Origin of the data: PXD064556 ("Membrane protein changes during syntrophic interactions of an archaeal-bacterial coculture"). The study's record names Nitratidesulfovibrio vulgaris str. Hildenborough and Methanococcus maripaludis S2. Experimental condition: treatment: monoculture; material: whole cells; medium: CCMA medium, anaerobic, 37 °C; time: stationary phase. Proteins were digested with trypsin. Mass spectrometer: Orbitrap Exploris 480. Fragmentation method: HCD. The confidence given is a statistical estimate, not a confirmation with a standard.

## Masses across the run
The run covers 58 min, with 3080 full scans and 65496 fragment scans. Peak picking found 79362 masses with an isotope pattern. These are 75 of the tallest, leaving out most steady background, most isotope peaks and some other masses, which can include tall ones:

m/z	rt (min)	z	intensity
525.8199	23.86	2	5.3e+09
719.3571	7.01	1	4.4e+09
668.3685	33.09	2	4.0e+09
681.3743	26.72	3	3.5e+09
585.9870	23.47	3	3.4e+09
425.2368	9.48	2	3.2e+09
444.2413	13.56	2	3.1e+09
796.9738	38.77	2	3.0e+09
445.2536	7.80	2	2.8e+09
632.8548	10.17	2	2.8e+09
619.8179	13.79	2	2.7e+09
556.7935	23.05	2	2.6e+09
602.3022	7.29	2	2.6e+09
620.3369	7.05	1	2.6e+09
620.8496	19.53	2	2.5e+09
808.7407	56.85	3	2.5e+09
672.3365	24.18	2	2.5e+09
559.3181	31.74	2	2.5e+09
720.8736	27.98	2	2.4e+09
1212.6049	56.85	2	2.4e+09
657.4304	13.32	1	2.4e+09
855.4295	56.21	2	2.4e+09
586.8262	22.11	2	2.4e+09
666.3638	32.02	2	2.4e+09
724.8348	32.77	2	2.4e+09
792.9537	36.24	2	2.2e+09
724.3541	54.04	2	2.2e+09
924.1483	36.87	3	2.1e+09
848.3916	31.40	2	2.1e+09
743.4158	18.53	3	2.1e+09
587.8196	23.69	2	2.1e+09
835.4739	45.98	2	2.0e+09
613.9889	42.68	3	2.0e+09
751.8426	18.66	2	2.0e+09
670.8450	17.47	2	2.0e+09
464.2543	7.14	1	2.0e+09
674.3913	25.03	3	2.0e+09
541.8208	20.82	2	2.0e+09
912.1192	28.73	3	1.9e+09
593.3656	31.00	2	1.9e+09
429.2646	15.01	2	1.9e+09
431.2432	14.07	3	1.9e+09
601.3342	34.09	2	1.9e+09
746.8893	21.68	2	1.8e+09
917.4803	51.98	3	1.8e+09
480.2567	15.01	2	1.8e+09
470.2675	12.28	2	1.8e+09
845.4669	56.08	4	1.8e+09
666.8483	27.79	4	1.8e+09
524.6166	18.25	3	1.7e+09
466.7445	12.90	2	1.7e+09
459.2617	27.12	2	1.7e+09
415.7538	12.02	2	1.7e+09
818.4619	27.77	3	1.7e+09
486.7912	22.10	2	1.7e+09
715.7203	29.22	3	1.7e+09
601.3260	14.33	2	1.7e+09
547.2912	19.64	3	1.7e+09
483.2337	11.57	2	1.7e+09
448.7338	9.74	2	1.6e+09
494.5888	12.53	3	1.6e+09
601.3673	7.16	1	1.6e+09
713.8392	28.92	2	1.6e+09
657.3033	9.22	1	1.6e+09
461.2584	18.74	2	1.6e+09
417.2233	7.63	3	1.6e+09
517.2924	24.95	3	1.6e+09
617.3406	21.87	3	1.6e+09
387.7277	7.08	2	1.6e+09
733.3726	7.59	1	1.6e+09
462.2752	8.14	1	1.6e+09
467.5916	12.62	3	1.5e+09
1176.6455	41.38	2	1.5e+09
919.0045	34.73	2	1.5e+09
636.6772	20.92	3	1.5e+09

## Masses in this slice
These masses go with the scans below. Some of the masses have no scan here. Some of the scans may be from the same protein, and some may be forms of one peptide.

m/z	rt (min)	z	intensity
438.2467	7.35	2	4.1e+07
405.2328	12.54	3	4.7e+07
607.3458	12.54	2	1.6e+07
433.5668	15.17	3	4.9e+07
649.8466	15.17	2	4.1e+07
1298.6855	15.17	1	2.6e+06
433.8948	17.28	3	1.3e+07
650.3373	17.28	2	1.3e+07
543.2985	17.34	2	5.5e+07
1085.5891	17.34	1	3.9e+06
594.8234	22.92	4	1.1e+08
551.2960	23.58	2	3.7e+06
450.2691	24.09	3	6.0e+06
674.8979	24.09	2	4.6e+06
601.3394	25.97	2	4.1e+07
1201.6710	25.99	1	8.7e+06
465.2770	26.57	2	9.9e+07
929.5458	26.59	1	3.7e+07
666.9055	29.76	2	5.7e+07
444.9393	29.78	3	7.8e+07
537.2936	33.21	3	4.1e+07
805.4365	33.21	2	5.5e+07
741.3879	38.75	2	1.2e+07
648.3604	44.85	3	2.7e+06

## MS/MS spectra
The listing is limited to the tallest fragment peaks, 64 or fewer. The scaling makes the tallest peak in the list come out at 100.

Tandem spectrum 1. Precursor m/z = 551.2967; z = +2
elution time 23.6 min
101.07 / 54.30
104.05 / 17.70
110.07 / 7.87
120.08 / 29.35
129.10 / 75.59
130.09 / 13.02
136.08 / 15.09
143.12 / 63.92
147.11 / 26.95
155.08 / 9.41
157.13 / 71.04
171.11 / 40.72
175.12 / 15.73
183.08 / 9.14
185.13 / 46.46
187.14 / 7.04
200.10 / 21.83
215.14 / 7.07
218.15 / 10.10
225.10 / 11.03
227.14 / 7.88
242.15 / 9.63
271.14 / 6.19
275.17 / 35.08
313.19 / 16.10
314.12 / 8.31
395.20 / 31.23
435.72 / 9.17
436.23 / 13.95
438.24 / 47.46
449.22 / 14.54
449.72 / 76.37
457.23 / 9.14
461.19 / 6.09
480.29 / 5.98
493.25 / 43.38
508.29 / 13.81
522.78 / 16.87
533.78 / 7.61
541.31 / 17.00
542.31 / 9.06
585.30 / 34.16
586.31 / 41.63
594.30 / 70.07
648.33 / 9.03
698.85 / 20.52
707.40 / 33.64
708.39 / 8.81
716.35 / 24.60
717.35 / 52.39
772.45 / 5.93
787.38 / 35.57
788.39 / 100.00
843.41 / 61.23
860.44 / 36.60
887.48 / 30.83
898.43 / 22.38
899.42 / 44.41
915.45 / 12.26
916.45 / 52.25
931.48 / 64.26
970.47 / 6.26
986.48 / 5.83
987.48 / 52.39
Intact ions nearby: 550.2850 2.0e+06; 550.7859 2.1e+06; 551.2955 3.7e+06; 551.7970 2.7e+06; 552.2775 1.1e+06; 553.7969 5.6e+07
Peptide call: GLAH[Oxidation]ITGGGFR, probability 90%
From: Phosphoribosylformylglycinamidine cyclo-ligase (purM, Q6LXU3)
Peak assignments:
101.07 / 54.30 <?>
104.05 / 17.70 <?>
110.07 / 7.87 <imm H>
120.08 / 29.35 <imm F>
129.10 / 75.59 <?>
130.09 / 13.02 <?>
136.08 / 15.09 <?>
143.12 / 63.92 <a2>
147.11 / 26.95 <?>
155.08 / 9.41 <?>
157.13 / 71.04 <?>
171.11 / 40.72 <b2>
175.12 / 15.73 <y1>
183.08 / 9.14 <?>
185.13 / 46.46 <?>
187.14 / 7.04 <?>
200.10 / 21.83 <?>
215.14 / 7.07 <?>
218.15 / 10.10 <?>
225.10 / 11.03 <?>
227.14 / 7.88 <?>
242.15 / 9.63 <b3>
271.14 / 6.19 <?>
275.17 / 35.08 <?>
313.19 / 16.10 <?>
314.12 / 8.31 <?>
395.20 / 31.23 <b4>
435.72 / 9.17 <?>
436.23 / 13.95 <y4>
438.24 / 47.46 <?>
449.22 / 14.54 <?>
449.72 / 76.37 <?>
457.23 / 9.14 <y9-18^2>
461.19 / 6.09 <?>
480.29 / 5.98 <a5>
493.25 / 43.38 <y5>
508.29 / 13.81 <b5>
522.78 / 16.87 <y10^2>
533.78 / 7.61 <?>
541.31 / 17.00 <?>
542.31 / 9.06 <?>
585.30 / 34.16 <?>
586.31 / 41.63 <?>
594.30 / 70.07 <y6>
648.33 / 9.03 <?>
698.85 / 20.52 <?>
707.40 / 33.64 <?>
708.39 / 8.81 <?>
716.35 / 24.60 <?>
717.35 / 52.39 <?>
772.45 / 5.93 <?>
787.38 / 35.57 <?>
788.39 / 100.00 <?>
843.41 / 61.23 <y8-17>
860.44 / 36.60 <y8>
887.48 / 30.83 <?>
898.43 / 22.38 <?>
899.42 / 44.41 <?>
915.45 / 12.26 <?>
916.45 / 52.25 <?>
931.48 / 64.26 <y9>
970.47 / 6.26 <?>
986.48 / 5.83 <?>
987.48 / 52.39 <?>

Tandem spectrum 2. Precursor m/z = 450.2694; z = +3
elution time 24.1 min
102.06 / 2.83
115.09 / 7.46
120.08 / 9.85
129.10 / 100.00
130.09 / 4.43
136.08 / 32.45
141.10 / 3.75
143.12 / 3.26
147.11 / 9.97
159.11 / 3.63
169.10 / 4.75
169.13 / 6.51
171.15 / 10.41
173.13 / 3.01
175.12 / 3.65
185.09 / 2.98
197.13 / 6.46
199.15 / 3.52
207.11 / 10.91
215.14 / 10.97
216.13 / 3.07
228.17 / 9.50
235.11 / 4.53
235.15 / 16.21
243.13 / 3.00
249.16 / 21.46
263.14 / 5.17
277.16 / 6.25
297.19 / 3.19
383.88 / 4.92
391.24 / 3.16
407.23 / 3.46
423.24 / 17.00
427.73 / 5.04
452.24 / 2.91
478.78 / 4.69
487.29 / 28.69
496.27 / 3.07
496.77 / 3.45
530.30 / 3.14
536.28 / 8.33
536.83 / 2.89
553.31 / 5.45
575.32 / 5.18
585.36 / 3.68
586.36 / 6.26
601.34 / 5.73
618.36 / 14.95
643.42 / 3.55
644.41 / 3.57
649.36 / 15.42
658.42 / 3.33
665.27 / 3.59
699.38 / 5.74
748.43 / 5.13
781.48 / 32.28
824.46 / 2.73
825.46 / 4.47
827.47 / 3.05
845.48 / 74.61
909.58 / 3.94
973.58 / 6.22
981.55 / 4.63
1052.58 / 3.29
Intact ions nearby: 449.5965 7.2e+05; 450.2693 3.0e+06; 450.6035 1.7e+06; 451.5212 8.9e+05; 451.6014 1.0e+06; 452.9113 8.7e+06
Peptide call: IYVKPVLEM[Oxidation]IK, probability 99%
From: Phosphoribosylformylglycinamidine cyclo-ligase (purM, Q6LXU3)
Peak assignments:
102.06 / 2.83 <imm E>
115.09 / 7.46 <?>
120.08 / 9.85 <?>
129.10 / 100.00 <y1-18>
130.09 / 4.43 <y1-17>
136.08 / 32.45 <imm Y>
141.10 / 3.75 <?>
143.12 / 3.26 <?>
147.11 / 9.97 <y1>
159.11 / 3.63 <?>
169.10 / 4.75 <?>
169.13 / 6.51 <int. PV-28>
171.15 / 10.41 <?>
173.13 / 3.01 <?>
175.12 / 3.65 <?>
185.09 / 2.98 <?>
197.13 / 6.46 <int. PV>
199.15 / 3.52 <?>
207.11 / 10.91 <?>
215.14 / 10.97 <int. LE-28>
216.13 / 3.07 <?>
228.17 / 9.50 <int. VK>
235.11 / 4.53 <?>
235.15 / 16.21 <int. YV-28>
243.13 / 3.00 <int. LE>
249.16 / 21.46 <a2>
263.14 / 5.17 <int. YV>
277.16 / 6.25 <b2>
297.19 / 3.19 <?>
383.88 / 4.92 <?>
391.24 / 3.16 <?>
407.23 / 3.46 <y3>
423.24 / 17.00 <y7^2>
427.73 / 5.04 <?>
452.24 / 2.91 <?>
478.78 / 4.69 <y8-17^2>
487.29 / 28.69 <y8^2>
496.27 / 3.07 <?>
496.77 / 3.45 <?>
530.30 / 3.14 <?>
536.28 / 8.33 <y4>
536.83 / 2.89 <y9^2>
553.31 / 5.45 <?>
575.32 / 5.18 <?>
585.36 / 3.68 <y5-64>
586.36 / 6.26 <y10-64^2>
601.34 / 5.73 <?>
618.36 / 14.95 <y10^2>
643.42 / 3.55 <?>
644.41 / 3.57 <?>
649.36 / 15.42 <y5>
658.42 / 3.33 <?>
665.27 / 3.59 <?>
699.38 / 5.74 <int. PVLEM[Oxidation]I>
748.43 / 5.13 <y6>
781.48 / 32.28 <y7-64>
824.46 / 2.73 <?>
825.46 / 4.47 <?>
827.47 / 3.05 <y7-18>
845.48 / 74.61 <y7>
909.58 / 3.94 <y8-64>
973.58 / 6.22 <y8>
981.55 / 4.63 <?>
1052.58 / 3.29 <?>

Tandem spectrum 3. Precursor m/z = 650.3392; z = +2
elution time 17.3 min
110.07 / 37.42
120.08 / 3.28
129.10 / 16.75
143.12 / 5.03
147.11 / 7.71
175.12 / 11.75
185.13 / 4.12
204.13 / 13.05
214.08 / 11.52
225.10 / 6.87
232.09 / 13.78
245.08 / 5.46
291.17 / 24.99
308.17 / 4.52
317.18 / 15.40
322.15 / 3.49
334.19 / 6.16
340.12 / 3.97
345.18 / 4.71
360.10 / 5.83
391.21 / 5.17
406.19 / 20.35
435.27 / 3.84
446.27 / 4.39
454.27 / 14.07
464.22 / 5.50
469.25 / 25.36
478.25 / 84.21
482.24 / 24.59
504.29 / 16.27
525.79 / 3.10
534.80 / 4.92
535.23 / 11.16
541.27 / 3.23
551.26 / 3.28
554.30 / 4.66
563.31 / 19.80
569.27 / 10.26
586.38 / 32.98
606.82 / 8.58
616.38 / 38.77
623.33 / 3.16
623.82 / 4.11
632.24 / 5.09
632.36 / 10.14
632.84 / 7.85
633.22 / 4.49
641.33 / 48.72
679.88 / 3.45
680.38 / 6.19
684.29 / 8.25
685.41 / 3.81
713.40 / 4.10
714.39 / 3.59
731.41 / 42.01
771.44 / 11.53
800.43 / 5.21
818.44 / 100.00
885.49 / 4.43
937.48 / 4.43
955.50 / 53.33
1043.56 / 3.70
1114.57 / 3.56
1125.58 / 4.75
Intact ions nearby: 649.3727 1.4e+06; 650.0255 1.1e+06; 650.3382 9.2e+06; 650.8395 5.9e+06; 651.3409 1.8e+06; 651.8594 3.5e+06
Peptide call: SSGIHSN[Deamidated]GLSLAR, probability 99%
From: Phosphoribosylformylglycinamidine cyclo-ligase (purM, Q6LXU3)
Peak assignments:
110.07 / 37.42 <imm H>
120.08 / 3.28 <?>
129.10 / 16.75 <?>
143.12 / 5.03 <?>
147.11 / 7.71 <?>
175.12 / 11.75 <y1>
185.13 / 4.12 <int. LA>
204.13 / 13.05 <?>
214.08 / 11.52 <b3-18>
225.10 / 6.87 <int. HS>
232.09 / 13.78 <b3>
245.08 / 5.46 <?>
291.17 / 24.99 <?>
308.17 / 4.52 <int. GIH>
317.18 / 15.40 <a4>
322.15 / 3.49 <?>
334.19 / 6.16 <?>
340.12 / 3.97 <int. HSN[Deamidated]>
345.18 / 4.71 <b4>
360.10 / 5.83 <?>
391.21 / 5.17 <?>
406.19 / 20.35 <?>
435.27 / 3.84 <?>
446.27 / 4.39 <y4>
454.27 / 14.07 <?>
464.22 / 5.50 <b5-18>
469.25 / 25.36 <y9-18^2>
478.25 / 84.21 <y9^2>
482.24 / 24.59 <b5>
504.29 / 16.27 <?>
525.79 / 3.10 <y10-18^2>
534.80 / 4.92 <y10^2>
535.23 / 11.16 <?>
541.27 / 3.23 <a6>
551.26 / 3.28 <b6-18>
554.30 / 4.66 <y11-18^2>
563.31 / 19.80 <y11^2>
569.27 / 10.26 <b6>
586.38 / 32.98 <?>
606.82 / 8.58 <y12^2>
616.38 / 38.77 <y6>
623.33 / 3.16 <?>
623.82 / 4.11 <?>
632.24 / 5.09 <?>
632.36 / 10.14 <?>
632.84 / 7.85 <?>
633.22 / 4.49 <?>
641.33 / 48.72 <prec-18^2>
679.88 / 3.45 <?>
680.38 / 6.19 <?>
684.29 / 8.25 <b7>
685.41 / 3.81 <?>
713.40 / 4.10 <y7-18>
714.39 / 3.59 <?>
731.41 / 42.01 <y7>
771.44 / 11.53 <?>
800.43 / 5.21 <y8-18>
818.44 / 100.00 <y8>
885.49 / 4.43 <?>
937.48 / 4.43 <y9-18>
955.50 / 53.33 <y9>
1043.56 / 3.70 <?>
1114.57 / 3.56 <?>
1125.58 / 4.75 <?>

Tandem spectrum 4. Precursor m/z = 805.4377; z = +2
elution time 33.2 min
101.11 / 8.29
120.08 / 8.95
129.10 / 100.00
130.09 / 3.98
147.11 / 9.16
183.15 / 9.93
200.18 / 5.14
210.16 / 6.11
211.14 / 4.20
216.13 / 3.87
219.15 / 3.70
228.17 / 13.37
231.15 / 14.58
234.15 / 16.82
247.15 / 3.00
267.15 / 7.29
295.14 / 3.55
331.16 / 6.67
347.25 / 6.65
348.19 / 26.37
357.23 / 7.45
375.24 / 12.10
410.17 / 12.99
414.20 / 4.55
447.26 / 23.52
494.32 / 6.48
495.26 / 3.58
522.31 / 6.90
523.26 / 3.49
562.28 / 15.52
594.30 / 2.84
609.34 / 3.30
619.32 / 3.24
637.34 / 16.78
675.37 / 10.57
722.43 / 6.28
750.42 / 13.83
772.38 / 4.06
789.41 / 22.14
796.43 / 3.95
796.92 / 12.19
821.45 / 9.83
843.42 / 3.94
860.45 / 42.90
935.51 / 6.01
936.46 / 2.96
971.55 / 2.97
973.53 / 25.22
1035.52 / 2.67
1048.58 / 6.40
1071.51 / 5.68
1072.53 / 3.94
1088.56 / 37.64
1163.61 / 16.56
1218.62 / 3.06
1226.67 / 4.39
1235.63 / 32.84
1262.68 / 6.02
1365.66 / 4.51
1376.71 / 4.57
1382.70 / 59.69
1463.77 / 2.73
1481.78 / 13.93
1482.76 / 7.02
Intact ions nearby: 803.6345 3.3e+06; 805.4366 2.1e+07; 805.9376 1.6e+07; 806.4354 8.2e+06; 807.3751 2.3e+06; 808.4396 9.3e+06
Peptide call: KVFFDIANLDVNSK, probability 99%
From: Phosphoribosylformylglycinamidine cyclo-ligase (purM, Q6LXU3)
Peak assignments:
101.11 / 8.29 <a1>
120.08 / 8.95 <imm F>
129.10 / 100.00 <y1-18>
130.09 / 3.98 <y1-17>
147.11 / 9.16 <y1>
183.15 / 9.93 <?>
200.18 / 5.14 <a2>
210.16 / 6.11 <b2-18>
211.14 / 4.20 <b2-17>
216.13 / 3.87 <y2-18>
219.15 / 3.70 <int. VF-28>
228.17 / 13.37 <b2>
231.15 / 14.58 <?>
234.15 / 16.82 <y2>
247.15 / 3.00 <int. VF>
267.15 / 7.29 <int. FF-28>
295.14 / 3.55 <int. FF>
331.16 / 6.67 <y3-17>
347.25 / 6.65 <a3>
348.19 / 26.37 <y3>
357.23 / 7.45 <b3-18>
375.24 / 12.10 <b3>
410.17 / 12.99 <int. FFD>
414.20 / 4.55 <int. DIAN>
447.26 / 23.52 <y4>
494.32 / 6.48 <a4>
495.26 / 3.58 <?>
522.31 / 6.90 <b4>
523.26 / 3.49 <int. FFDI>
562.28 / 15.52 <y5>
594.30 / 2.84 <?>
609.34 / 3.30 <a5>
619.32 / 3.24 <b5-18>
637.34 / 16.78 <b5>
675.37 / 10.57 <y6>
722.43 / 6.28 <a6>
750.42 / 13.83 <b6>
772.38 / 4.06 <y7-17>
789.41 / 22.14 <y7>
796.43 / 3.95 <prec-18^2>
796.92 / 12.19 <prec-17^2>
821.45 / 9.83 <b7>
843.42 / 3.94 <y8-17>
860.45 / 42.90 <y8>
935.51 / 6.01 <b8>
936.46 / 2.96 <?>
971.55 / 2.97 <?>
973.53 / 25.22 <y9>
1035.52 / 2.67 <?>
1048.58 / 6.40 <b9>
1071.51 / 5.68 <?>
1072.53 / 3.94 <?>
1088.56 / 37.64 <y10>
1163.61 / 16.56 <b10>
1218.62 / 3.06 <?>
1226.67 / 4.39 <?>
1235.63 / 32.84 <y11>
1262.68 / 6.02 <b11>
1365.66 / 4.51 <y12-17>
1376.71 / 4.57 <?>
1382.70 / 59.69 <y12>
1463.77 / 2.73 <?>
1481.78 / 13.93 <y13>
1482.76 / 7.02 <?>

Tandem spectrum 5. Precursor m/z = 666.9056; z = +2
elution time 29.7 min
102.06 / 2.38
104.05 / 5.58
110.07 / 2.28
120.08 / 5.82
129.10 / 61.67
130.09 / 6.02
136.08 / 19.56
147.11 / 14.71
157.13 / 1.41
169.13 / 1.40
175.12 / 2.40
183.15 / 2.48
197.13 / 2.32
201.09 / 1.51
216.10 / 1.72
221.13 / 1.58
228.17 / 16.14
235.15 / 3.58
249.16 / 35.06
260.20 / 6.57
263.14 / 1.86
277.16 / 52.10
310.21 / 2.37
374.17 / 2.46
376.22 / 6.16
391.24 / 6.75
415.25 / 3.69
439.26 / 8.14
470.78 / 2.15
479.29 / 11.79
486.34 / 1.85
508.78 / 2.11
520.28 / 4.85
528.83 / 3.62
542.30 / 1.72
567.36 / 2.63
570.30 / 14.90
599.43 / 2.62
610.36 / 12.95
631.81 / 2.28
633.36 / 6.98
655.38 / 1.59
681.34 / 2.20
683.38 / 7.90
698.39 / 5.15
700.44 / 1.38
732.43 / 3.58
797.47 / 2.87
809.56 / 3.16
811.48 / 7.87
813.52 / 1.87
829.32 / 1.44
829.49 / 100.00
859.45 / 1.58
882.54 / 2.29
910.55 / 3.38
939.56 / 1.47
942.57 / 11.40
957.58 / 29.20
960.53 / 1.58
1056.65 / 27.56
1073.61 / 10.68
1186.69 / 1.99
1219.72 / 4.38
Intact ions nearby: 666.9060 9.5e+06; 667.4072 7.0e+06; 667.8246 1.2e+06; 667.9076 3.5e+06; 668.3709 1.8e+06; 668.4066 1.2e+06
Against scan 2, this peptide measures about 15.99 Da lighter. The peaks in common include that scan's b2 and y1. Shifted by that mass: scan 2's y3 to 391.24, y4 to 520.28, y5 to 633.36, y6 to 732.43, y7 to 829.49.
Peptide call: IYVKPVLEMIK, probability 99%
From: Phosphoribosylformylglycinamidine cyclo-ligase (purM, Q6LXU3)
Peak assignments:
102.06 / 2.38 <imm E>
104.05 / 5.58 <imm M>
110.07 / 2.28 <?>
120.08 / 5.82 <?>
129.10 / 61.67 <y1-18>
130.09 / 6.02 <y1-17>
136.08 / 19.56 <imm Y>
147.11 / 14.71 <y1>
157.13 / 1.41 <?>
169.13 / 1.40 <int. PV-28>
175.12 / 2.40 <?>
183.15 / 2.48 <?>
197.13 / 2.32 <int. PV>
201.09 / 1.51 <?>
216.10 / 1.72 <?>
221.13 / 1.58 <?>
228.17 / 16.14 <int. VK>
235.15 / 3.58 <int. YV-28>
249.16 / 35.06 <a2>
260.20 / 6.57 <y2>
263.14 / 1.86 <int. YV>
277.16 / 52.10 <b2>
310.21 / 2.37 <int. PVL>
374.17 / 2.46 <int. LEM>
376.22 / 6.16 <b3>
391.24 / 6.75 <y3>
415.25 / 3.69 <y7^2>
439.26 / 8.14 <int. PVLE>
470.78 / 2.15 <y8-17^2>
479.29 / 11.79 <y8^2>
486.34 / 1.85 <?>
508.78 / 2.11 <?>
520.28 / 4.85 <y4>
528.83 / 3.62 <y9^2>
542.30 / 1.72 <?>
567.36 / 2.63 <?>
570.30 / 14.90 <int. PVLEM>
599.43 / 2.62 <?>
610.36 / 12.95 <y10^2>
631.81 / 2.28 <?>
633.36 / 6.98 <y5>
655.38 / 1.59 <?>
681.34 / 2.20 <?>
683.38 / 7.90 <int. PVLEMI>
698.39 / 5.15 <?>
700.44 / 1.38 <b6>
732.43 / 3.58 <y6>
797.47 / 2.87 <?>
809.56 / 3.16 <?>
811.48 / 7.87 <y7-18>
813.52 / 1.87 <b7>
829.32 / 1.44 <?>
829.49 / 100.00 <y7>
859.45 / 1.58 <?>
882.54 / 2.29 <?>
910.55 / 3.38 <?>
939.56 / 1.47 <y8-18>
942.57 / 11.40 <b8>
957.58 / 29.20 <y8>
960.53 / 1.58 <?>
1056.65 / 27.56 <y9>
1073.61 / 10.68 <b9>
1186.69 / 1.99 <b10>
1219.72 / 4.38 <y10>

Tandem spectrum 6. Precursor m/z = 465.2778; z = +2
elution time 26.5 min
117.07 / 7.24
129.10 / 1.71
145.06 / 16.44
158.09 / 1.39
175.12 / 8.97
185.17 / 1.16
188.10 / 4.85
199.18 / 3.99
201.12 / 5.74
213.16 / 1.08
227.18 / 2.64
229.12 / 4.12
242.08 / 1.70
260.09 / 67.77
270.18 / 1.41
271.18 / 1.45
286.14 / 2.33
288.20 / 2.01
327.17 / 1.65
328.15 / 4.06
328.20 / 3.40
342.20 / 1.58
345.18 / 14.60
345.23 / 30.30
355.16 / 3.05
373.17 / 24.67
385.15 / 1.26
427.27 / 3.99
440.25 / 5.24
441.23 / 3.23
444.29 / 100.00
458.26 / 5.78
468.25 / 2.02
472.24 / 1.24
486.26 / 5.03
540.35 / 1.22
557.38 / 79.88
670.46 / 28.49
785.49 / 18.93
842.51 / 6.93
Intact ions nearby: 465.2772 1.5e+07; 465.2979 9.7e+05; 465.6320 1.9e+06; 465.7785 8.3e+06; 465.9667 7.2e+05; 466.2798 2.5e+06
Peptide call: SGDLIVGLR, probability 99%
From: Phosphoribosylformylglycinamidine cyclo-ligase (purM, Q6LXU3)
Peak assignments:
117.07 / 7.24 <a2>
129.10 / 1.71 <?>
145.06 / 16.44 <b2>
158.09 / 1.39 <y1-17>
175.12 / 8.97 <y1>
185.17 / 1.16 <int. IV-28>
188.10 / 4.85 <?>
199.18 / 3.99 <int. LI-28>
201.12 / 5.74 <int. DL-28>
213.16 / 1.08 <int. IV>
227.18 / 2.64 <int. LI>
229.12 / 4.12 <int. DL>
242.08 / 1.70 <b3-18>
260.09 / 67.77 <b3>
270.18 / 1.41 <int. IVG>
271.18 / 1.45 <y2-17>
286.14 / 2.33 <int. GDL>
288.20 / 2.01 <y2>
327.17 / 1.65 <?>
328.15 / 4.06 <?>
328.20 / 3.40 <y3-17>
342.20 / 1.58 <int. DLI>
345.18 / 14.60 <a4>
345.23 / 30.30 <y3>
355.16 / 3.05 <b4-18>
373.17 / 24.67 <b4>
385.15 / 1.26 <?>
427.27 / 3.99 <y4-17>
440.25 / 5.24 <?>
441.23 / 3.23 <?>
444.29 / 100.00 <y4>
458.26 / 5.78 <a5>
468.25 / 2.02 <b5-18>
472.24 / 1.24 <?>
486.26 / 5.03 <b5>
540.35 / 1.22 <y5-17>
557.38 / 79.88 <y5>
670.46 / 28.49 <y6>
785.49 / 18.93 <y7>
842.51 / 6.93 <y8>

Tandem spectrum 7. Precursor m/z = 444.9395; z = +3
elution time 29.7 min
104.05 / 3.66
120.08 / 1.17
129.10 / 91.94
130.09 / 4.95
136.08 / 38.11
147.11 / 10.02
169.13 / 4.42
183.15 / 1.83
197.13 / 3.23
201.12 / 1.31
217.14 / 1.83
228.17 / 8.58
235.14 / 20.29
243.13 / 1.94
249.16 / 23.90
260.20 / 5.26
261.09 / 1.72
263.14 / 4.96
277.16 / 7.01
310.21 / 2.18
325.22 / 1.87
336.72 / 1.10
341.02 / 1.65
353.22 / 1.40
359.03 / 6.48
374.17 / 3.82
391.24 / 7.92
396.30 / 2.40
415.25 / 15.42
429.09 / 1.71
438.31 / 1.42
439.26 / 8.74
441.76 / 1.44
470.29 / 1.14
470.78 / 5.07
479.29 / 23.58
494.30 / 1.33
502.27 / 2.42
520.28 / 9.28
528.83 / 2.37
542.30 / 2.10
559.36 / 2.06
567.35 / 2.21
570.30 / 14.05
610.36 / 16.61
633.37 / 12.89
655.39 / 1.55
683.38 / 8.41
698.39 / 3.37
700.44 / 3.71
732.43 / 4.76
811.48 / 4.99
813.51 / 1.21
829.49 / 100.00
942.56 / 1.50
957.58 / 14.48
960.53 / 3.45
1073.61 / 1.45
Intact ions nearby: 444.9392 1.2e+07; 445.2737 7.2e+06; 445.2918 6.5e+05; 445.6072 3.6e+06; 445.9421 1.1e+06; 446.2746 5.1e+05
Same neutral mass as scan 5, at another charge and at about the same time. The peaks in common include that scan's y5, y6, y7, y7^2, y8, y8^2, y9^2 and y10^2.
Peptide call: IYVKPVLEMIK, probability 99%
From: Phosphoribosylformylglycinamidine cyclo-ligase (purM, Q6LXU3)
Peak assignments:
104.05 / 3.66 <imm M>
120.08 / 1.17 <?>
129.10 / 91.94 <y1-18>
130.09 / 4.95 <y1-17>
136.08 / 38.11 <imm Y>
147.11 / 10.02 <y1>
169.13 / 4.42 <int. PV-28>
183.15 / 1.83 <?>
197.13 / 3.23 <int. PV>
201.12 / 1.31 <?>
217.14 / 1.83 <?>
228.17 / 8.58 <int. VK>
235.14 / 20.29 <int. YV-28>
243.13 / 1.94 <int. LE>
249.16 / 23.90 <a2>
260.20 / 5.26 <y2>
261.09 / 1.72 <int. EM>
263.14 / 4.96 <int. YV>
277.16 / 7.01 <b2>
310.21 / 2.18 <int. PVL>
325.22 / 1.87 <int. VKP>
336.72 / 1.10 <?>
341.02 / 1.65 <?>
353.22 / 1.40 <?>
359.03 / 6.48 <?>
374.17 / 3.82 <int. LEM>
391.24 / 7.92 <y3>
396.30 / 2.40 <?>
415.25 / 15.42 <y7^2>
429.09 / 1.71 <?>
438.31 / 1.42 <int. KPVL>
439.26 / 8.74 <int. PVLE>
441.76 / 1.44 <?>
470.29 / 1.14 <y8-18^2>
470.78 / 5.07 <y8-17^2>
479.29 / 23.58 <y8^2>
494.30 / 1.33 <?>
502.27 / 2.42 <y4-18>
520.28 / 9.28 <y4>
528.83 / 2.37 <y9^2>
542.30 / 2.10 <?>
559.36 / 2.06 <?>
567.35 / 2.21 <?>
570.30 / 14.05 <int. PVLEM>
610.36 / 16.61 <y10^2>
633.37 / 12.89 <y5>
655.39 / 1.55 <?>
683.38 / 8.41 <int. PVLEMI>
698.39 / 3.37 <?>
700.44 / 3.71 <b6>
732.43 / 4.76 <y6>
811.48 / 4.99 <y7-18>
813.51 / 1.21 <?>
829.49 / 100.00 <y7>
942.56 / 1.50 <b8>
957.58 / 14.48 <y8>
960.53 / 3.45 <?>
1073.61 / 1.45 <b9>

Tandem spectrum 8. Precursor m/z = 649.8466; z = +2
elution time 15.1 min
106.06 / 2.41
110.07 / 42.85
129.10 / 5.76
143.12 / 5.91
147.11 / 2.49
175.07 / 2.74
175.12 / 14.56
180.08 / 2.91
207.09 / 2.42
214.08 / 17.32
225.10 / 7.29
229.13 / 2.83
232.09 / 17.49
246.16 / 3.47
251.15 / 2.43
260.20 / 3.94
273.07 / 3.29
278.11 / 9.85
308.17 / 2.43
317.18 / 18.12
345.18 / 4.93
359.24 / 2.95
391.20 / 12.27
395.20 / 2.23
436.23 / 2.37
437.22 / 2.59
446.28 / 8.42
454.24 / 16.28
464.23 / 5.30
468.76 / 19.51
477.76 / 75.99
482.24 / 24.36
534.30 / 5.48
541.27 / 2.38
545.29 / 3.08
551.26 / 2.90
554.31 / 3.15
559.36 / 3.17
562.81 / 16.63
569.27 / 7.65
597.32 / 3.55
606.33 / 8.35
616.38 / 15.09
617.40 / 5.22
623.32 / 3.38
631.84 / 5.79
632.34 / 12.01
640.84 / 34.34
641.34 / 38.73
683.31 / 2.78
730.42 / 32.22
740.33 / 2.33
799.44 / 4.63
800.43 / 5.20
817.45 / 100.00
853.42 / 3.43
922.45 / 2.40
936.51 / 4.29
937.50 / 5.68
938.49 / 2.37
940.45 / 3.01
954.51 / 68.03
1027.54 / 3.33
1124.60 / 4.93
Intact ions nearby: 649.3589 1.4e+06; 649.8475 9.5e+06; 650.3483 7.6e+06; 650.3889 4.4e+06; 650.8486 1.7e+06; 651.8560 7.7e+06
Against scan 3, this peptide measures about 0.99 Da lighter. Shared peaks include scan 3's b3, b4, b5, b6, y1, y4 and y6. Moved by the same mass, divided by the ion's charge: scan 3's b7 to 683.31, y7 to 730.42, y8 to 817.45, y9 to 954.51, y9^2 to 477.76.
Peptide call: SSGIHSNGLSLAR, probability 99%
From: Phosphoribosylformylglycinamidine cyclo-ligase (purM, Q6LXU3)
Peak assignments:
106.06 / 2.41 <?>
110.07 / 42.85 <imm H>
129.10 / 5.76 <?>
143.12 / 5.91 <?>
147.11 / 2.49 <?>
175.07 / 2.74 <b2>
175.12 / 14.56 <y1>
180.08 / 2.91 <?>
207.09 / 2.42 <int. HS-18>
214.08 / 17.32 <b3-18>
225.10 / 7.29 <int. HS>
229.13 / 2.83 <y2-17>
232.09 / 17.49 <b3>
246.16 / 3.47 <y2>
251.15 / 2.43 <int. IH>
260.20 / 3.94 <?>
273.07 / 3.29 <?>
278.11 / 9.85 <?>
308.17 / 2.43 <int. GIH>
317.18 / 18.12 <a4>
345.18 / 4.93 <b4>
359.24 / 2.95 <y3>
391.20 / 12.27 <?>
395.20 / 2.23 <int. SGIH>
436.23 / 2.37 <?>
437.22 / 2.59 <?>
446.28 / 8.42 <y4>
454.24 / 16.28 <a5>
464.23 / 5.30 <b5-18>
468.76 / 19.51 <y9-18^2>
477.76 / 75.99 <y9^2>
482.24 / 24.36 <b5>
534.30 / 5.48 <y10^2>
541.27 / 2.38 <a6>
545.29 / 3.08 <?>
551.26 / 2.90 <b6-18>
554.31 / 3.15 <y11-17^2>
559.36 / 3.17 <y5>
562.81 / 16.63 <y11^2>
569.27 / 7.65 <b6>
597.32 / 3.55 <y12-18^2>
606.33 / 8.35 <y12^2>
616.38 / 15.09 <y6>
617.40 / 5.22 <?>
623.32 / 3.38 <?>
631.84 / 5.79 <?>
632.34 / 12.01 <?>
640.84 / 34.34 <prec-18^2>
641.34 / 38.73 <prec-18^2 13C>
683.31 / 2.78 <b7>
730.42 / 32.22 <y7>
740.33 / 2.33 <b8>
799.44 / 4.63 <y8-18>
800.43 / 5.20 <y8-17>
817.45 / 100.00 <y8>
853.42 / 3.43 <b9>
922.45 / 2.40 <?>
936.51 / 4.29 <y9-18>
937.50 / 5.68 <y9-17>
938.49 / 2.37 <?>
940.45 / 3.01 <b10>
954.51 / 68.03 <y9>
1027.54 / 3.33 <?>
1124.60 / 4.93 <?>

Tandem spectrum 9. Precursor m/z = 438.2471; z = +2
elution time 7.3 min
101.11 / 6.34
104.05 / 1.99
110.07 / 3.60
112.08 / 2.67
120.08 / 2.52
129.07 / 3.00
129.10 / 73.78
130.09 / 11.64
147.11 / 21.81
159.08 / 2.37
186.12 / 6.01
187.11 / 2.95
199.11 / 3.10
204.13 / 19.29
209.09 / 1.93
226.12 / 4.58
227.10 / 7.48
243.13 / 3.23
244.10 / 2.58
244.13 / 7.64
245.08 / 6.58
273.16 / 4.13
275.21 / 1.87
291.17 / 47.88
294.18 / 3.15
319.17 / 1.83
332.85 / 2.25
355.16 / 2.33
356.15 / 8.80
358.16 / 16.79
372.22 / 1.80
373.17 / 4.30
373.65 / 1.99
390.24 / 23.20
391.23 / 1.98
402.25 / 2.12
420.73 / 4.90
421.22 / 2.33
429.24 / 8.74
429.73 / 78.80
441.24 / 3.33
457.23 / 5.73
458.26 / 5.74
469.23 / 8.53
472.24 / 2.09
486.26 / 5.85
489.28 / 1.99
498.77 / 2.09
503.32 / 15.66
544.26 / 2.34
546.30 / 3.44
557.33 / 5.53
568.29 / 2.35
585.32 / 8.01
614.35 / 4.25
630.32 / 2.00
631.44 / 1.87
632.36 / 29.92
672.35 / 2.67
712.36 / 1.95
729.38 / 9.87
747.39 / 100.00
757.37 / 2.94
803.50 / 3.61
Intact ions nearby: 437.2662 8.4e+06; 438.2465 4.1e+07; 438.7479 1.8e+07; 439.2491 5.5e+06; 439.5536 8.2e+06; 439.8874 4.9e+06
Peptide call: KDEIVSGK, probability 99%
From: Phosphoribosylformylglycinamidine cyclo-ligase (purM, Q6LXU3)
Peak assignments:
101.11 / 6.34 <a1>
104.05 / 1.99 <?>
110.07 / 3.60 <?>
112.08 / 2.67 <?>
120.08 / 2.52 <?>
129.07 / 3.00 <?>
129.10 / 73.78 <y1-18>
130.09 / 11.64 <y1-17>
147.11 / 21.81 <y1>
159.08 / 2.37 <?>
186.12 / 6.01 <y2-18>
187.11 / 2.95 <y2-17>
199.11 / 3.10 <?>
204.13 / 19.29 <y2>
209.09 / 1.93 <?>
226.12 / 4.58 <b2-18>
227.10 / 7.48 <b2-17>
243.13 / 3.23 <int. EI>
244.10 / 2.58 <?>
244.13 / 7.64 <b2>
245.08 / 6.58 <int. DE>
273.16 / 4.13 <y3-18>
275.21 / 1.87 <?>
291.17 / 47.88 <y3>
294.18 / 3.15 <?>
319.17 / 1.83 <?>
332.85 / 2.25 <?>
355.16 / 2.33 <b3-18>
356.15 / 8.80 <b3-17>
358.16 / 16.79 <int. DEI>
372.22 / 1.80 <?>
373.17 / 4.30 <b3>
373.65 / 1.99 <?>
390.24 / 23.20 <y4>
391.23 / 1.98 <?>
402.25 / 2.12 <?>
420.73 / 4.90 <?>
421.22 / 2.33 <?>
429.24 / 8.74 <prec-18^2>
429.73 / 78.80 <prec-17^2>
441.24 / 3.33 <?>
457.23 / 5.73 <int. DEIV>
458.26 / 5.74 <a4>
469.23 / 8.53 <b4-17>
472.24 / 2.09 <?>
486.26 / 5.85 <b4>
489.28 / 1.99 <?>
498.77 / 2.09 <?>
503.32 / 15.66 <y5>
544.26 / 2.34 <?>
546.30 / 3.44 <?>
557.33 / 5.53 <a5>
568.29 / 2.35 <?>
585.32 / 8.01 <b5>
614.35 / 4.25 <y6-18>
630.32 / 2.00 <?>
631.44 / 1.87 <?>
632.36 / 29.92 <y6>
672.35 / 2.67 <b6>
712.36 / 1.95 <?>
729.38 / 9.87 <b7>
747.39 / 100.00 <y7>
757.37 / 2.94 <?>
803.50 / 3.61 <?>

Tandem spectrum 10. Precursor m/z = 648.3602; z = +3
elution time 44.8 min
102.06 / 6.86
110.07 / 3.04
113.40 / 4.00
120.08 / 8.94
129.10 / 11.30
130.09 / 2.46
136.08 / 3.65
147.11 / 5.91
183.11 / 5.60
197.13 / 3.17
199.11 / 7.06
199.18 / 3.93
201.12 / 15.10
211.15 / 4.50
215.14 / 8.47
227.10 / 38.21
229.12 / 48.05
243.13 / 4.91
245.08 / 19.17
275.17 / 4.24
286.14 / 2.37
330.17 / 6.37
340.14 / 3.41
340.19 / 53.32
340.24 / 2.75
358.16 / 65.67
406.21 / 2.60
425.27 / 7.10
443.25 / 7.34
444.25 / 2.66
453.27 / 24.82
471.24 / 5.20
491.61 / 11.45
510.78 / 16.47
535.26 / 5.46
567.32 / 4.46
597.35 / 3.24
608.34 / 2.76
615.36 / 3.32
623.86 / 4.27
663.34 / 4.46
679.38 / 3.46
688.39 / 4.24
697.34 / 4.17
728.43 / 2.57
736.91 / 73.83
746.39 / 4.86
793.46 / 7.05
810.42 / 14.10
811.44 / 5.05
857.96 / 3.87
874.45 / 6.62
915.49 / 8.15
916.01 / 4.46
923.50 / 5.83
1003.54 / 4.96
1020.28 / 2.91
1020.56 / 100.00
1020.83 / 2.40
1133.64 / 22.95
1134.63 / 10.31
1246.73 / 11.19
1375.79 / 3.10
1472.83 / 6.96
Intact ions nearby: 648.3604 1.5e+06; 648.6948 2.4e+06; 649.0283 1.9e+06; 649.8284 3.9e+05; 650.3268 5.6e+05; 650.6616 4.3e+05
Peptide call: IDELPEILPIFKEMQK, probability 99%
From: Phosphoribosylformylglycinamidine cyclo-ligase (purM, Q6LXU3)
Peak assignments:
102.06 / 6.86 <imm E>
110.07 / 3.04 <?>
113.40 / 4.00 <?>
120.08 / 8.94 <imm F>
129.10 / 11.30 <y1-18>
130.09 / 2.46 <y1-17>
136.08 / 3.65 <?>
147.11 / 5.91 <y1>
183.11 / 5.60 <?>
197.13 / 3.17 <?>
199.11 / 7.06 <int. PE-28>
199.18 / 3.93 <?>
201.12 / 15.10 <a2>
211.15 / 4.50 <int. LP>
215.14 / 8.47 <int. EL-28>
227.10 / 38.21 <int. PE>
229.12 / 48.05 <b2>
243.13 / 4.91 <int. EL>
245.08 / 19.17 <int. DE>
275.17 / 4.24 <y2>
286.14 / 2.37 <?>
330.17 / 6.37 <a3>
340.14 / 3.41 <?>
340.19 / 53.32 <int. ELP>
340.24 / 2.75 <?>
358.16 / 65.67 <b3>
406.21 / 2.60 <y3>
425.27 / 7.10 <?>
443.25 / 7.34 <a4>
444.25 / 2.66 <?>
453.27 / 24.82 <int. LPEI>
471.24 / 5.20 <b4>
491.61 / 11.45 <?>
510.78 / 16.47 <y8^2>
535.26 / 5.46 <y4>
567.32 / 4.46 <y9^2>
597.35 / 3.24 <?>
608.34 / 2.76 <?>
615.36 / 3.32 <y10-17^2>
623.86 / 4.27 <y10^2>
663.34 / 4.46 <y5>
679.38 / 3.46 <y11-18^2>
688.39 / 4.24 <y11^2>
697.34 / 4.17 <b6>
728.43 / 2.57 <?>
736.91 / 73.83 <y12^2>
746.39 / 4.86 <int. PIFKEM>
793.46 / 7.05 <y13^2>
810.42 / 14.10 <b7>
811.44 / 5.05 <?>
857.96 / 3.87 <y14^2>
874.45 / 6.62 <?>
915.49 / 8.15 <y15^2>
916.01 / 4.46 <?>
923.50 / 5.83 <b8>
1003.54 / 4.96 <y8-17>
1020.28 / 2.91 <?>
1020.56 / 100.00 <b9>
1020.83 / 2.40 <?>
1133.64 / 22.95 <b10>
1134.63 / 10.31 <?>
1246.73 / 11.19 <y10>
1375.79 / 3.10 <y11>
1472.83 / 6.96 <y12>

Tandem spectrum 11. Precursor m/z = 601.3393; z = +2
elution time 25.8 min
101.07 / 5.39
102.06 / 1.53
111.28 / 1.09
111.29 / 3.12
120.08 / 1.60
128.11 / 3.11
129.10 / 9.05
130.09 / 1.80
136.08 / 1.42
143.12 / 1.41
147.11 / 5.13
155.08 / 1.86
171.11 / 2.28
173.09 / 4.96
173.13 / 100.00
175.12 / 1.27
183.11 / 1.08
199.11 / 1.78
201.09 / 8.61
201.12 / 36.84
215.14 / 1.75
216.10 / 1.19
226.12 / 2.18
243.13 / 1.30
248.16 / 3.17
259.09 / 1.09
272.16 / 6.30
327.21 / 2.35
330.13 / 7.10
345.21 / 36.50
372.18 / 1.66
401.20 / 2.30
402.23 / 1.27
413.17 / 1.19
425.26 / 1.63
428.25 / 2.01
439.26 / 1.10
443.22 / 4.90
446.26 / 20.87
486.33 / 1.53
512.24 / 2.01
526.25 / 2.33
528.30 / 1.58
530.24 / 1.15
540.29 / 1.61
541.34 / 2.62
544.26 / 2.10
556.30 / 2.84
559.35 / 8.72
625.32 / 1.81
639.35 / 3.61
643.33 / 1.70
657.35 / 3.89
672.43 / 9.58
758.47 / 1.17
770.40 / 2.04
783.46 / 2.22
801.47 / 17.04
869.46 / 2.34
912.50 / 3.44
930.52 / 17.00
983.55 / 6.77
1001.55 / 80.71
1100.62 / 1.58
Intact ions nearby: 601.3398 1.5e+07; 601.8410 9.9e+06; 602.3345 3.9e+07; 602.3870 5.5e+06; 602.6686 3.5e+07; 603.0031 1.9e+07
Peptide call: TVAEELLTPTK, probability 99%
From: Phosphoribosylformylglycinamidine cyclo-ligase (purM, Q6LXU3)
Peak assignments:
101.07 / 5.39 <?>
102.06 / 1.53 <imm E>
111.28 / 1.09 <?>
111.29 / 3.12 <?>
120.08 / 1.60 <?>
128.11 / 3.11 <?>
129.10 / 9.05 <y1-18>
130.09 / 1.80 <y1-17>
136.08 / 1.42 <?>
143.12 / 1.41 <int. VA-28>
147.11 / 5.13 <y1>
155.08 / 1.86 <?>
171.11 / 2.28 <int. VA>
173.09 / 4.96 <int. AE-28>
173.13 / 100.00 <a2>
175.12 / 1.27 <?>
183.11 / 1.08 <b2-18>
199.11 / 1.78 <int. TP>
201.09 / 8.61 <int. AE>
201.12 / 36.84 <b2>
215.14 / 1.75 <int. LT>
216.10 / 1.19 <?>
226.12 / 2.18 <?>
243.13 / 1.30 <int. EL>
248.16 / 3.17 <y2>
259.09 / 1.09 <int. EE>
272.16 / 6.30 <b3>
327.21 / 2.35 <y3-18>
330.13 / 7.10 <int. AEE>
345.21 / 36.50 <y3>
372.18 / 1.66 <int. EEL>
401.20 / 2.30 <b4>
402.23 / 1.27 <?>
413.17 / 1.19 <?>
425.26 / 1.63 <?>
428.25 / 2.01 <y4-18>
439.26 / 1.10 <?>
443.22 / 4.90 <int. AEEL>
446.26 / 20.87 <y4>
486.33 / 1.53 <?>
512.24 / 2.01 <b5-18>
526.25 / 2.33 <?>
528.30 / 1.58 <?>
530.24 / 1.15 <b5>
540.29 / 1.61 <?>
541.34 / 2.62 <y5-18>
544.26 / 2.10 <?>
556.30 / 2.84 <?>
559.35 / 8.72 <y5>
625.32 / 1.81 <b6-18>
639.35 / 3.61 <?>
643.33 / 1.70 <b6>
657.35 / 3.89 <?>
672.43 / 9.58 <y6>
758.47 / 1.17 <?>
770.40 / 2.04 <?>
783.46 / 2.22 <y7-18>
801.47 / 17.04 <y7>
869.46 / 2.34 <?>
912.50 / 3.44 <y8-18>
930.52 / 17.00 <y8>
983.55 / 6.77 <y9-18>
1001.55 / 80.71 <y9>
1100.62 / 1.58 <y10>

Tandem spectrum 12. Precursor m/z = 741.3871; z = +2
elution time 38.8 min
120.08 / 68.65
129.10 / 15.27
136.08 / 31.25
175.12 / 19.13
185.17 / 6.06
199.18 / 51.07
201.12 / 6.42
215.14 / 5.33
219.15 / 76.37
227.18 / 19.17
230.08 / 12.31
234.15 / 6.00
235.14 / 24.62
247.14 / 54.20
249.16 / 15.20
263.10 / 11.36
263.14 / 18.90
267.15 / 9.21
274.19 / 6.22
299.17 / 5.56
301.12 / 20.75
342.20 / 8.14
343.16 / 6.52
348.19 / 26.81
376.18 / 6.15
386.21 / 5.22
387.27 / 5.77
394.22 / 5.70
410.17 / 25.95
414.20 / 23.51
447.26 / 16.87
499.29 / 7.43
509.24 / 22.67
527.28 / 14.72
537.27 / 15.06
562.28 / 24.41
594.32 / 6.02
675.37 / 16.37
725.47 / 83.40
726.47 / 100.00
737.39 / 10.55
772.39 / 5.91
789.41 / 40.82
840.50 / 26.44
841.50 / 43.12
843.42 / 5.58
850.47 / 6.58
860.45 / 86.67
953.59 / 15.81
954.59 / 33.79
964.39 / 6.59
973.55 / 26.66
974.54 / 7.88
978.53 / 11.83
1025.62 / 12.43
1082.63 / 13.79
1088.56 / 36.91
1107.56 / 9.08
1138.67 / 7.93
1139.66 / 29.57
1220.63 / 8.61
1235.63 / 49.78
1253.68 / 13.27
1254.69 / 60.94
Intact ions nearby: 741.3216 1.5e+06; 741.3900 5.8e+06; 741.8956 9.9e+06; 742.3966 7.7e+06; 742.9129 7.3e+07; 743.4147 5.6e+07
Against scan 4, the neutral mass is about 128.10 Da lighter. Shared peaks include scan 4's y3, y4, y5, y6, y7, y8, y10 and y11. Moved by the same mass: scan 4's b3 to 247.14 (b2 here), b4 to 394.22 (b3 here), b5 to 509.24 (b4 here).
Peptide call: VFFDIANLDVNSK, probability 99%
From: Phosphoribosylformylglycinamidine cyclo-ligase (purM, Q6LXU3)
Peak assignments:
120.08 / 68.65 <imm F>
129.10 / 15.27 <y1-18>
136.08 / 31.25 <?>
175.12 / 19.13 <?>
185.17 / 6.06 <?>
199.18 / 51.07 <?>
201.12 / 6.42 <?>
215.14 / 5.33 <?>
219.15 / 76.37 <a2>
227.18 / 19.17 <?>
230.08 / 12.31 <?>
234.15 / 6.00 <y2>
235.14 / 24.62 <?>
247.14 / 54.20 <b2>
249.16 / 15.20 <?>
263.10 / 11.36 <?>
263.14 / 18.90 <?>
267.15 / 9.21 <?>
274.19 / 6.22 <?>
299.17 / 5.56 <int. IAN>
301.12 / 20.75 <?>
342.20 / 8.14 <?>
343.16 / 6.52 <?>
348.19 / 26.81 <y3>
376.18 / 6.15 <?>
386.21 / 5.22 <y7-18^2>
387.27 / 5.77 <?>
394.22 / 5.70 <b3>
410.17 / 25.95 <int. FFD>
414.20 / 23.51 <int. DIAN>
447.26 / 16.87 <y4>
499.29 / 7.43 <?>
509.24 / 22.67 <b4>
527.28 / 14.72 <?>
537.27 / 15.06 <?>
562.28 / 24.41 <y5>
594.32 / 6.02 <?>
675.37 / 16.37 <y6>
725.47 / 83.40 <?>
726.47 / 100.00 <?>
737.39 / 10.55 <?>
772.39 / 5.91 <y7-17>
789.41 / 40.82 <y7>
840.50 / 26.44 <?>
841.50 / 43.12 <?>
843.42 / 5.58 <y8-17>
850.47 / 6.58 <?>
860.45 / 86.67 <y8>
953.59 / 15.81 <?>
954.59 / 33.79 <?>
964.39 / 6.59 <?>
973.55 / 26.66 <?>
974.54 / 7.88 <?>
978.53 / 11.83 <?>
1025.62 / 12.43 <?>
1082.63 / 13.79 <?>
1088.56 / 36.91 <y10>
1107.56 / 9.08 <?>
1138.67 / 7.93 <?>
1139.66 / 29.57 <?>
1220.63 / 8.61 <?>
1235.63 / 49.78 <y11>
1253.68 / 13.27 <?>
1254.69 / 60.94 <?>
Looks chimeric with: YVIEGALSIKDQF [z=2] - b2 263.14, y4 537.27, y6 737.39, y7 850.47, y9 978.53, y10 1107.56

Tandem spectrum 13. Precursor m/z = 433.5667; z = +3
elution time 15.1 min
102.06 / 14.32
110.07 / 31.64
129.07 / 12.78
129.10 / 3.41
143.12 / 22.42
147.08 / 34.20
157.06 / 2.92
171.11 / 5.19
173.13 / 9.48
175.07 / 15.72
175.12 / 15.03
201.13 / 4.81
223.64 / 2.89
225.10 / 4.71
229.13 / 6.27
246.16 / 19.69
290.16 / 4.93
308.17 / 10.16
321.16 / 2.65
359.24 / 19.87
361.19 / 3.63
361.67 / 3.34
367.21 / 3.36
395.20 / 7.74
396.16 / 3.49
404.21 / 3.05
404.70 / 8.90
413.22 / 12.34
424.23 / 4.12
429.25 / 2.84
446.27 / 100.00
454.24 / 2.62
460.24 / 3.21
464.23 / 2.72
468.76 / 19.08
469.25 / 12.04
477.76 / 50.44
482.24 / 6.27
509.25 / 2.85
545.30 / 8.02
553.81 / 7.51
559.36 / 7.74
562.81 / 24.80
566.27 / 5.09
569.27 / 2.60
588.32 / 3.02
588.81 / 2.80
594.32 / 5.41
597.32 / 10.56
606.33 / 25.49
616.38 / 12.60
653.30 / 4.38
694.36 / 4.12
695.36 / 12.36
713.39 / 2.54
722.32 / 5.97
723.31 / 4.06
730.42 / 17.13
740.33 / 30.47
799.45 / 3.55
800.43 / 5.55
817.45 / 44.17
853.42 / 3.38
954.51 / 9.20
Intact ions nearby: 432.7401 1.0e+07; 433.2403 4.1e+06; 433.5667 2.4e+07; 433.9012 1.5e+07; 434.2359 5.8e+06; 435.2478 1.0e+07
The same neutral mass as scan 8, in a different charge state and at about the same time. Recurring here: scan 8's y5, y6, y7, y8, y9, y9^2, y11^2 and y12^2.
Peptide call: SSGIHSNGLSLAR, probability 99%
From: Phosphoribosylformylglycinamidine cyclo-ligase (purM, Q6LXU3)
Peak assignments:
102.06 / 14.32 <?>
110.07 / 31.64 <imm H>
129.07 / 12.78 <?>
129.10 / 3.41 <?>
143.12 / 22.42 <int. GI-28>
147.08 / 34.20 <a2>
157.06 / 2.92 <b2-18>
171.11 / 5.19 <int. GI>
173.13 / 9.48 <int. LS-28>
175.07 / 15.72 <b2>
175.12 / 15.03 <y1>
201.13 / 4.81 <int. LS>
223.64 / 2.89 <y4^2>
225.10 / 4.71 <int. HS>
229.13 / 6.27 <y2-17>
246.16 / 19.69 <y2>
290.16 / 4.93 <?>
308.17 / 10.16 <int. GIH>
321.16 / 2.65 <?>
359.24 / 19.87 <y3>
361.19 / 3.63 <?>
361.67 / 3.34 <b8-18^2>
367.21 / 3.36 <?>
395.20 / 7.74 <int. SGIH>
396.16 / 3.49 <int. HSNG>
404.21 / 3.05 <?>
404.70 / 8.90 <?>
413.22 / 12.34 <?>
424.23 / 4.12 <?>
429.25 / 2.84 <y4-17>
446.27 / 100.00 <y4>
454.24 / 2.62 <a5>
460.24 / 3.21 <?>
464.23 / 2.72 <b5-18>
468.76 / 19.08 <y9-18^2>
469.25 / 12.04 <y9-17^2>
477.76 / 50.44 <y9^2>
482.24 / 6.27 <b5>
509.25 / 2.85 <?>
545.30 / 8.02 <?>
553.81 / 7.51 <y11-18^2>
559.36 / 7.74 <y5>
562.81 / 24.80 <y11^2>
566.27 / 5.09 <?>
569.27 / 2.60 <b6>
588.32 / 3.02 <?>
588.81 / 2.80 <?>
594.32 / 5.41 <?>
597.32 / 10.56 <y12-18^2>
606.33 / 25.49 <y12^2>
616.38 / 12.60 <y6>
653.30 / 4.38 <?>
694.36 / 4.12 <?>
695.36 / 12.36 <?>
713.39 / 2.54 <y7-17>
722.32 / 5.97 <b8-18>
723.31 / 4.06 <b8-17>
730.42 / 17.13 <y7>
740.33 / 30.47 <b8>
799.45 / 3.55 <y8-18>
800.43 / 5.55 <y8-17>
817.45 / 44.17 <y8>
853.42 / 3.38 <b9>
954.51 / 9.20 <y9>

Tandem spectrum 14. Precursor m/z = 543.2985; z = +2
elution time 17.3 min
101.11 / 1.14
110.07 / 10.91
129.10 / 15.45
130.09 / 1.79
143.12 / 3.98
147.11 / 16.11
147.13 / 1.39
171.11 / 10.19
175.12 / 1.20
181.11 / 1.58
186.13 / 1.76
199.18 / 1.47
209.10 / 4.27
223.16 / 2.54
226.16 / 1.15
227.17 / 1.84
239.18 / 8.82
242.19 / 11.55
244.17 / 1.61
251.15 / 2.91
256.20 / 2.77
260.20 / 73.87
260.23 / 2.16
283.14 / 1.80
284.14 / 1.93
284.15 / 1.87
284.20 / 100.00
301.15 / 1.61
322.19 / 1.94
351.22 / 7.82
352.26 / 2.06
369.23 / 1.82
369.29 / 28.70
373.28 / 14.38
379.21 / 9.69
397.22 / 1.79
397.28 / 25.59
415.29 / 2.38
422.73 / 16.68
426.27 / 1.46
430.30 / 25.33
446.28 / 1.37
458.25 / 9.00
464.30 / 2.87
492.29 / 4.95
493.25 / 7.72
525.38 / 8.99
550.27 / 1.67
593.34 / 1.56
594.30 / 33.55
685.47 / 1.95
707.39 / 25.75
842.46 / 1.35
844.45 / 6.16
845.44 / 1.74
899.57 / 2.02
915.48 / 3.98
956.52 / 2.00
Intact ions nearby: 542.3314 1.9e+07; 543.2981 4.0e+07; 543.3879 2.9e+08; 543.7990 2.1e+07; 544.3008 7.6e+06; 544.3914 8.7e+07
Compared with scan 1, the neutral mass is about 16.00 Da lighter. The peaks in common include that scan's b2, y1, y5 and y6. Shifted by that mass: scan 1's b4 to 379.21, b5 to 492.29, y8 to 844.45, y9 to 915.48.
Peptide call: GLAHITGGGFR, probability 99%
From: Phosphoribosylformylglycinamidine cyclo-ligase (purM, Q6LXU3)
Peak assignments:
101.11 / 1.14 <?>
110.07 / 10.91 <imm H>
129.10 / 15.45 <?>
130.09 / 1.79 <?>
143.12 / 3.98 <a2>
147.11 / 16.11 <?>
147.13 / 1.39 <?>
171.11 / 10.19 <b2>
175.12 / 1.20 <y1>
181.11 / 1.58 <?>
186.13 / 1.76 <?>
199.18 / 1.47 <?>
209.10 / 4.27 <?>
223.16 / 2.54 <?>
226.16 / 1.15 <?>
227.17 / 1.84 <?>
239.18 / 8.82 <?>
242.19 / 11.55 <?>
244.17 / 1.61 <?>
251.15 / 2.91 <?>
256.20 / 2.77 <?>
260.20 / 73.87 <?>
260.23 / 2.16 <?>
283.14 / 1.80 <?>
284.14 / 1.93 <?>
284.15 / 1.87 <?>
284.20 / 100.00 <?>
301.15 / 1.61 <?>
322.19 / 1.94 <y2>
351.22 / 7.82 <a4>
352.26 / 2.06 <?>
369.23 / 1.82 <?>
369.29 / 28.70 <?>
373.28 / 14.38 <?>
379.21 / 9.69 <b4>
397.22 / 1.79 <?>
397.28 / 25.59 <?>
415.29 / 2.38 <?>
422.73 / 16.68 <y8^2>
426.27 / 1.46 <?>
430.30 / 25.33 <?>
446.28 / 1.37 <?>
458.25 / 9.00 <y9^2>
464.30 / 2.87 <a5>
492.29 / 4.95 <b5>
493.25 / 7.72 <y5>
525.38 / 8.99 <?>
550.27 / 1.67 <?>
593.34 / 1.56 <b6>
594.30 / 33.55 <y6>
685.47 / 1.95 <?>
707.39 / 25.75 <b8>
842.46 / 1.35 <?>
844.45 / 6.16 <y8>
845.44 / 1.74 <?>
899.57 / 2.02 <?>
915.48 / 3.98 <y9>
956.52 / 2.00 <?>

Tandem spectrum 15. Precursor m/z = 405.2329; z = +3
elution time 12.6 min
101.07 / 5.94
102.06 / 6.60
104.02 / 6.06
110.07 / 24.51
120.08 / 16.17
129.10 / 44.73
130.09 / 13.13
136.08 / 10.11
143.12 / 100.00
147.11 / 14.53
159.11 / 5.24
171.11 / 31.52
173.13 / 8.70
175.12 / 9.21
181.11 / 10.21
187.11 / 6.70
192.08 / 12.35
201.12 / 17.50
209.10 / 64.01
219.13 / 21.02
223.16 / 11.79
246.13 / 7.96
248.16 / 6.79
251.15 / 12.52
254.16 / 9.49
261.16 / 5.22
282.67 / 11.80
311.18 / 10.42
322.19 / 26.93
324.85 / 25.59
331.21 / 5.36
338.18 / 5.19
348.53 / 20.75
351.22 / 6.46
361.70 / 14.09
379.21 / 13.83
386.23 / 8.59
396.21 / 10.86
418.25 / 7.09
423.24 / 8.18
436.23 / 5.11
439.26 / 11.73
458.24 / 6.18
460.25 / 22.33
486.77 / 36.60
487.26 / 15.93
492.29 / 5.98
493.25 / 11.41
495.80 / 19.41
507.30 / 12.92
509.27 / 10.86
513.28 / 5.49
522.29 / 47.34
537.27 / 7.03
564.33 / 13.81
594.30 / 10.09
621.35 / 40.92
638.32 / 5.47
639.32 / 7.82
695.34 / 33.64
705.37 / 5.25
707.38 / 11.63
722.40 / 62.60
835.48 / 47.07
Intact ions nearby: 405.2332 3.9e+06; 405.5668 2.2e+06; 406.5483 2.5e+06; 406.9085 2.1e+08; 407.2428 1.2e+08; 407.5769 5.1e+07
Relative to scan 14, the neutral mass is about 128.09 Da heavier. Shared peaks include scan 14's b2, b4, b5 and b8. Shifted by that mass, divided by the ion's charge: scan 14's y5 to 621.35 (y6 here), y6 to 722.40 (y7 here), y8^2 to 486.77 (y9^2 here), y9^2 to 522.29 (y10^2 here).
Peptide call: GLAHITGGGFRK, probability 99%
From: Phosphoribosylformylglycinamidine cyclo-ligase (purM, Q6LXU3)
Peak assignments:
101.07 / 5.94 <?>
102.06 / 6.60 <?>
104.02 / 6.06 <?>
110.07 / 24.51 <imm H>
120.08 / 16.17 <imm F>
129.10 / 44.73 <y1-18>
130.09 / 13.13 <y1-17>
136.08 / 10.11 <?>
143.12 / 100.00 <a2>
147.11 / 14.53 <y1>
159.11 / 5.24 <?>
171.11 / 31.52 <b2>
173.13 / 8.70 <?>
175.12 / 9.21 <?>
181.11 / 10.21 <int. AH-28>
187.11 / 6.70 <?>
192.08 / 12.35 <?>
201.12 / 17.50 <?>
209.10 / 64.01 <int. AH>
219.13 / 21.02 <?>
223.16 / 11.79 <int. HI-28>
246.13 / 7.96 <?>
248.16 / 6.79 <?>
251.15 / 12.52 <int. HI>
254.16 / 9.49 <y4^2>
261.16 / 5.22 <?>
282.67 / 11.80 <y5^2>
311.18 / 10.42 <y6^2>
322.19 / 26.93 <int. LAH>
324.85 / 25.59 <y9^3>
331.21 / 5.36 <?>
338.18 / 5.19 <?>
348.53 / 20.75 <y10^3>
351.22 / 6.46 <a4>
361.70 / 14.09 <y7^2>
379.21 / 13.83 <b4>
386.23 / 8.59 <y11^3>
396.21 / 10.86 <?>
418.25 / 7.09 <y8^2>
423.24 / 8.18 <int. AHIT>
436.23 / 5.11 <?>
439.26 / 11.73 <?>
458.24 / 6.18 <?>
460.25 / 22.33 <?>
486.77 / 36.60 <y9^2>
487.26 / 15.93 <?>
492.29 / 5.98 <b5>
493.25 / 11.41 <?>
495.80 / 19.41 <?>
507.30 / 12.92 <y4>
509.27 / 10.86 <?>
513.28 / 5.49 <y10-18^2>
522.29 / 47.34 <y10^2>
537.27 / 7.03 <?>
564.33 / 13.81 <y5>
594.30 / 10.09 <?>
621.35 / 40.92 <y6>
638.32 / 5.47 <?>
639.32 / 7.82 <?>
695.34 / 33.64 <?>
705.37 / 5.25 <y7-17>
707.38 / 11.63 <b8>
722.40 / 62.60 <y7>
835.48 / 47.07 <y8>

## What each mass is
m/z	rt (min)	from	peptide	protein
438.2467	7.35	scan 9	KDEIVSGK	purM
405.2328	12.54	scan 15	GLAHITGGGFRK	purM
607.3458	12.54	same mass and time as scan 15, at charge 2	GLAHITGGGFRK	purM
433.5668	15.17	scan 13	SSGIHSNGLSLAR	purM
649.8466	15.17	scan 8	SSGIHSNGLSLAR	purM
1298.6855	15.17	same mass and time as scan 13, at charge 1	SSGIHSNGLSLAR	purM
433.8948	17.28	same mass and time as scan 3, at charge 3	SSGIHSN[Deamidated]GLSLAR	purM
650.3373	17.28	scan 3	SSGIHSN[Deamidated]GLSLAR	purM
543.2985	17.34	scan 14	GLAHITGGGFR	purM
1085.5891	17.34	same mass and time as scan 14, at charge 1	GLAHITGGGFR	purM
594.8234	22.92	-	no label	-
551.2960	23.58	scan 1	GLAH[Oxidation]ITGGGFR	purM
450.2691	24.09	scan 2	IYVKPVLEM[Oxidation]IK	purM
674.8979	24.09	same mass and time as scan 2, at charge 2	IYVKPVLEM[Oxidation]IK	purM
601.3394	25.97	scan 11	TVAEELLTPTK	purM
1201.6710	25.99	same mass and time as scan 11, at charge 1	TVAEELLTPTK	purM
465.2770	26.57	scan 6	SGDLIVGLR	purM
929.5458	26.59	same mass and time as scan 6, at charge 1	SGDLIVGLR	purM
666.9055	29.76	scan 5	IYVKPVLEMIK	purM
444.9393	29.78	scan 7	IYVKPVLEMIK	purM
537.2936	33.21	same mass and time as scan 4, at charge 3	KVFFDIANLDVNSK	purM
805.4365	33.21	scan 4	KVFFDIANLDVNSK	purM
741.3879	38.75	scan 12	VFFDIANLDVNSK	purM
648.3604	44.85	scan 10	IDELPEILPIFKEMQK	purM

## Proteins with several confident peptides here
- Scans 1, 2, 3, 4, 5, 6, 7, 8, 9, 10, 11, 12, 13, 14 and 15: 10 peptides of Phosphoribosylformylglycinamidine cyclo-ligase (purM, Q6LXU3). These scans cover residues 157-164, 168-203, 209-230, 236-247 and 259-274 of its 349 residues.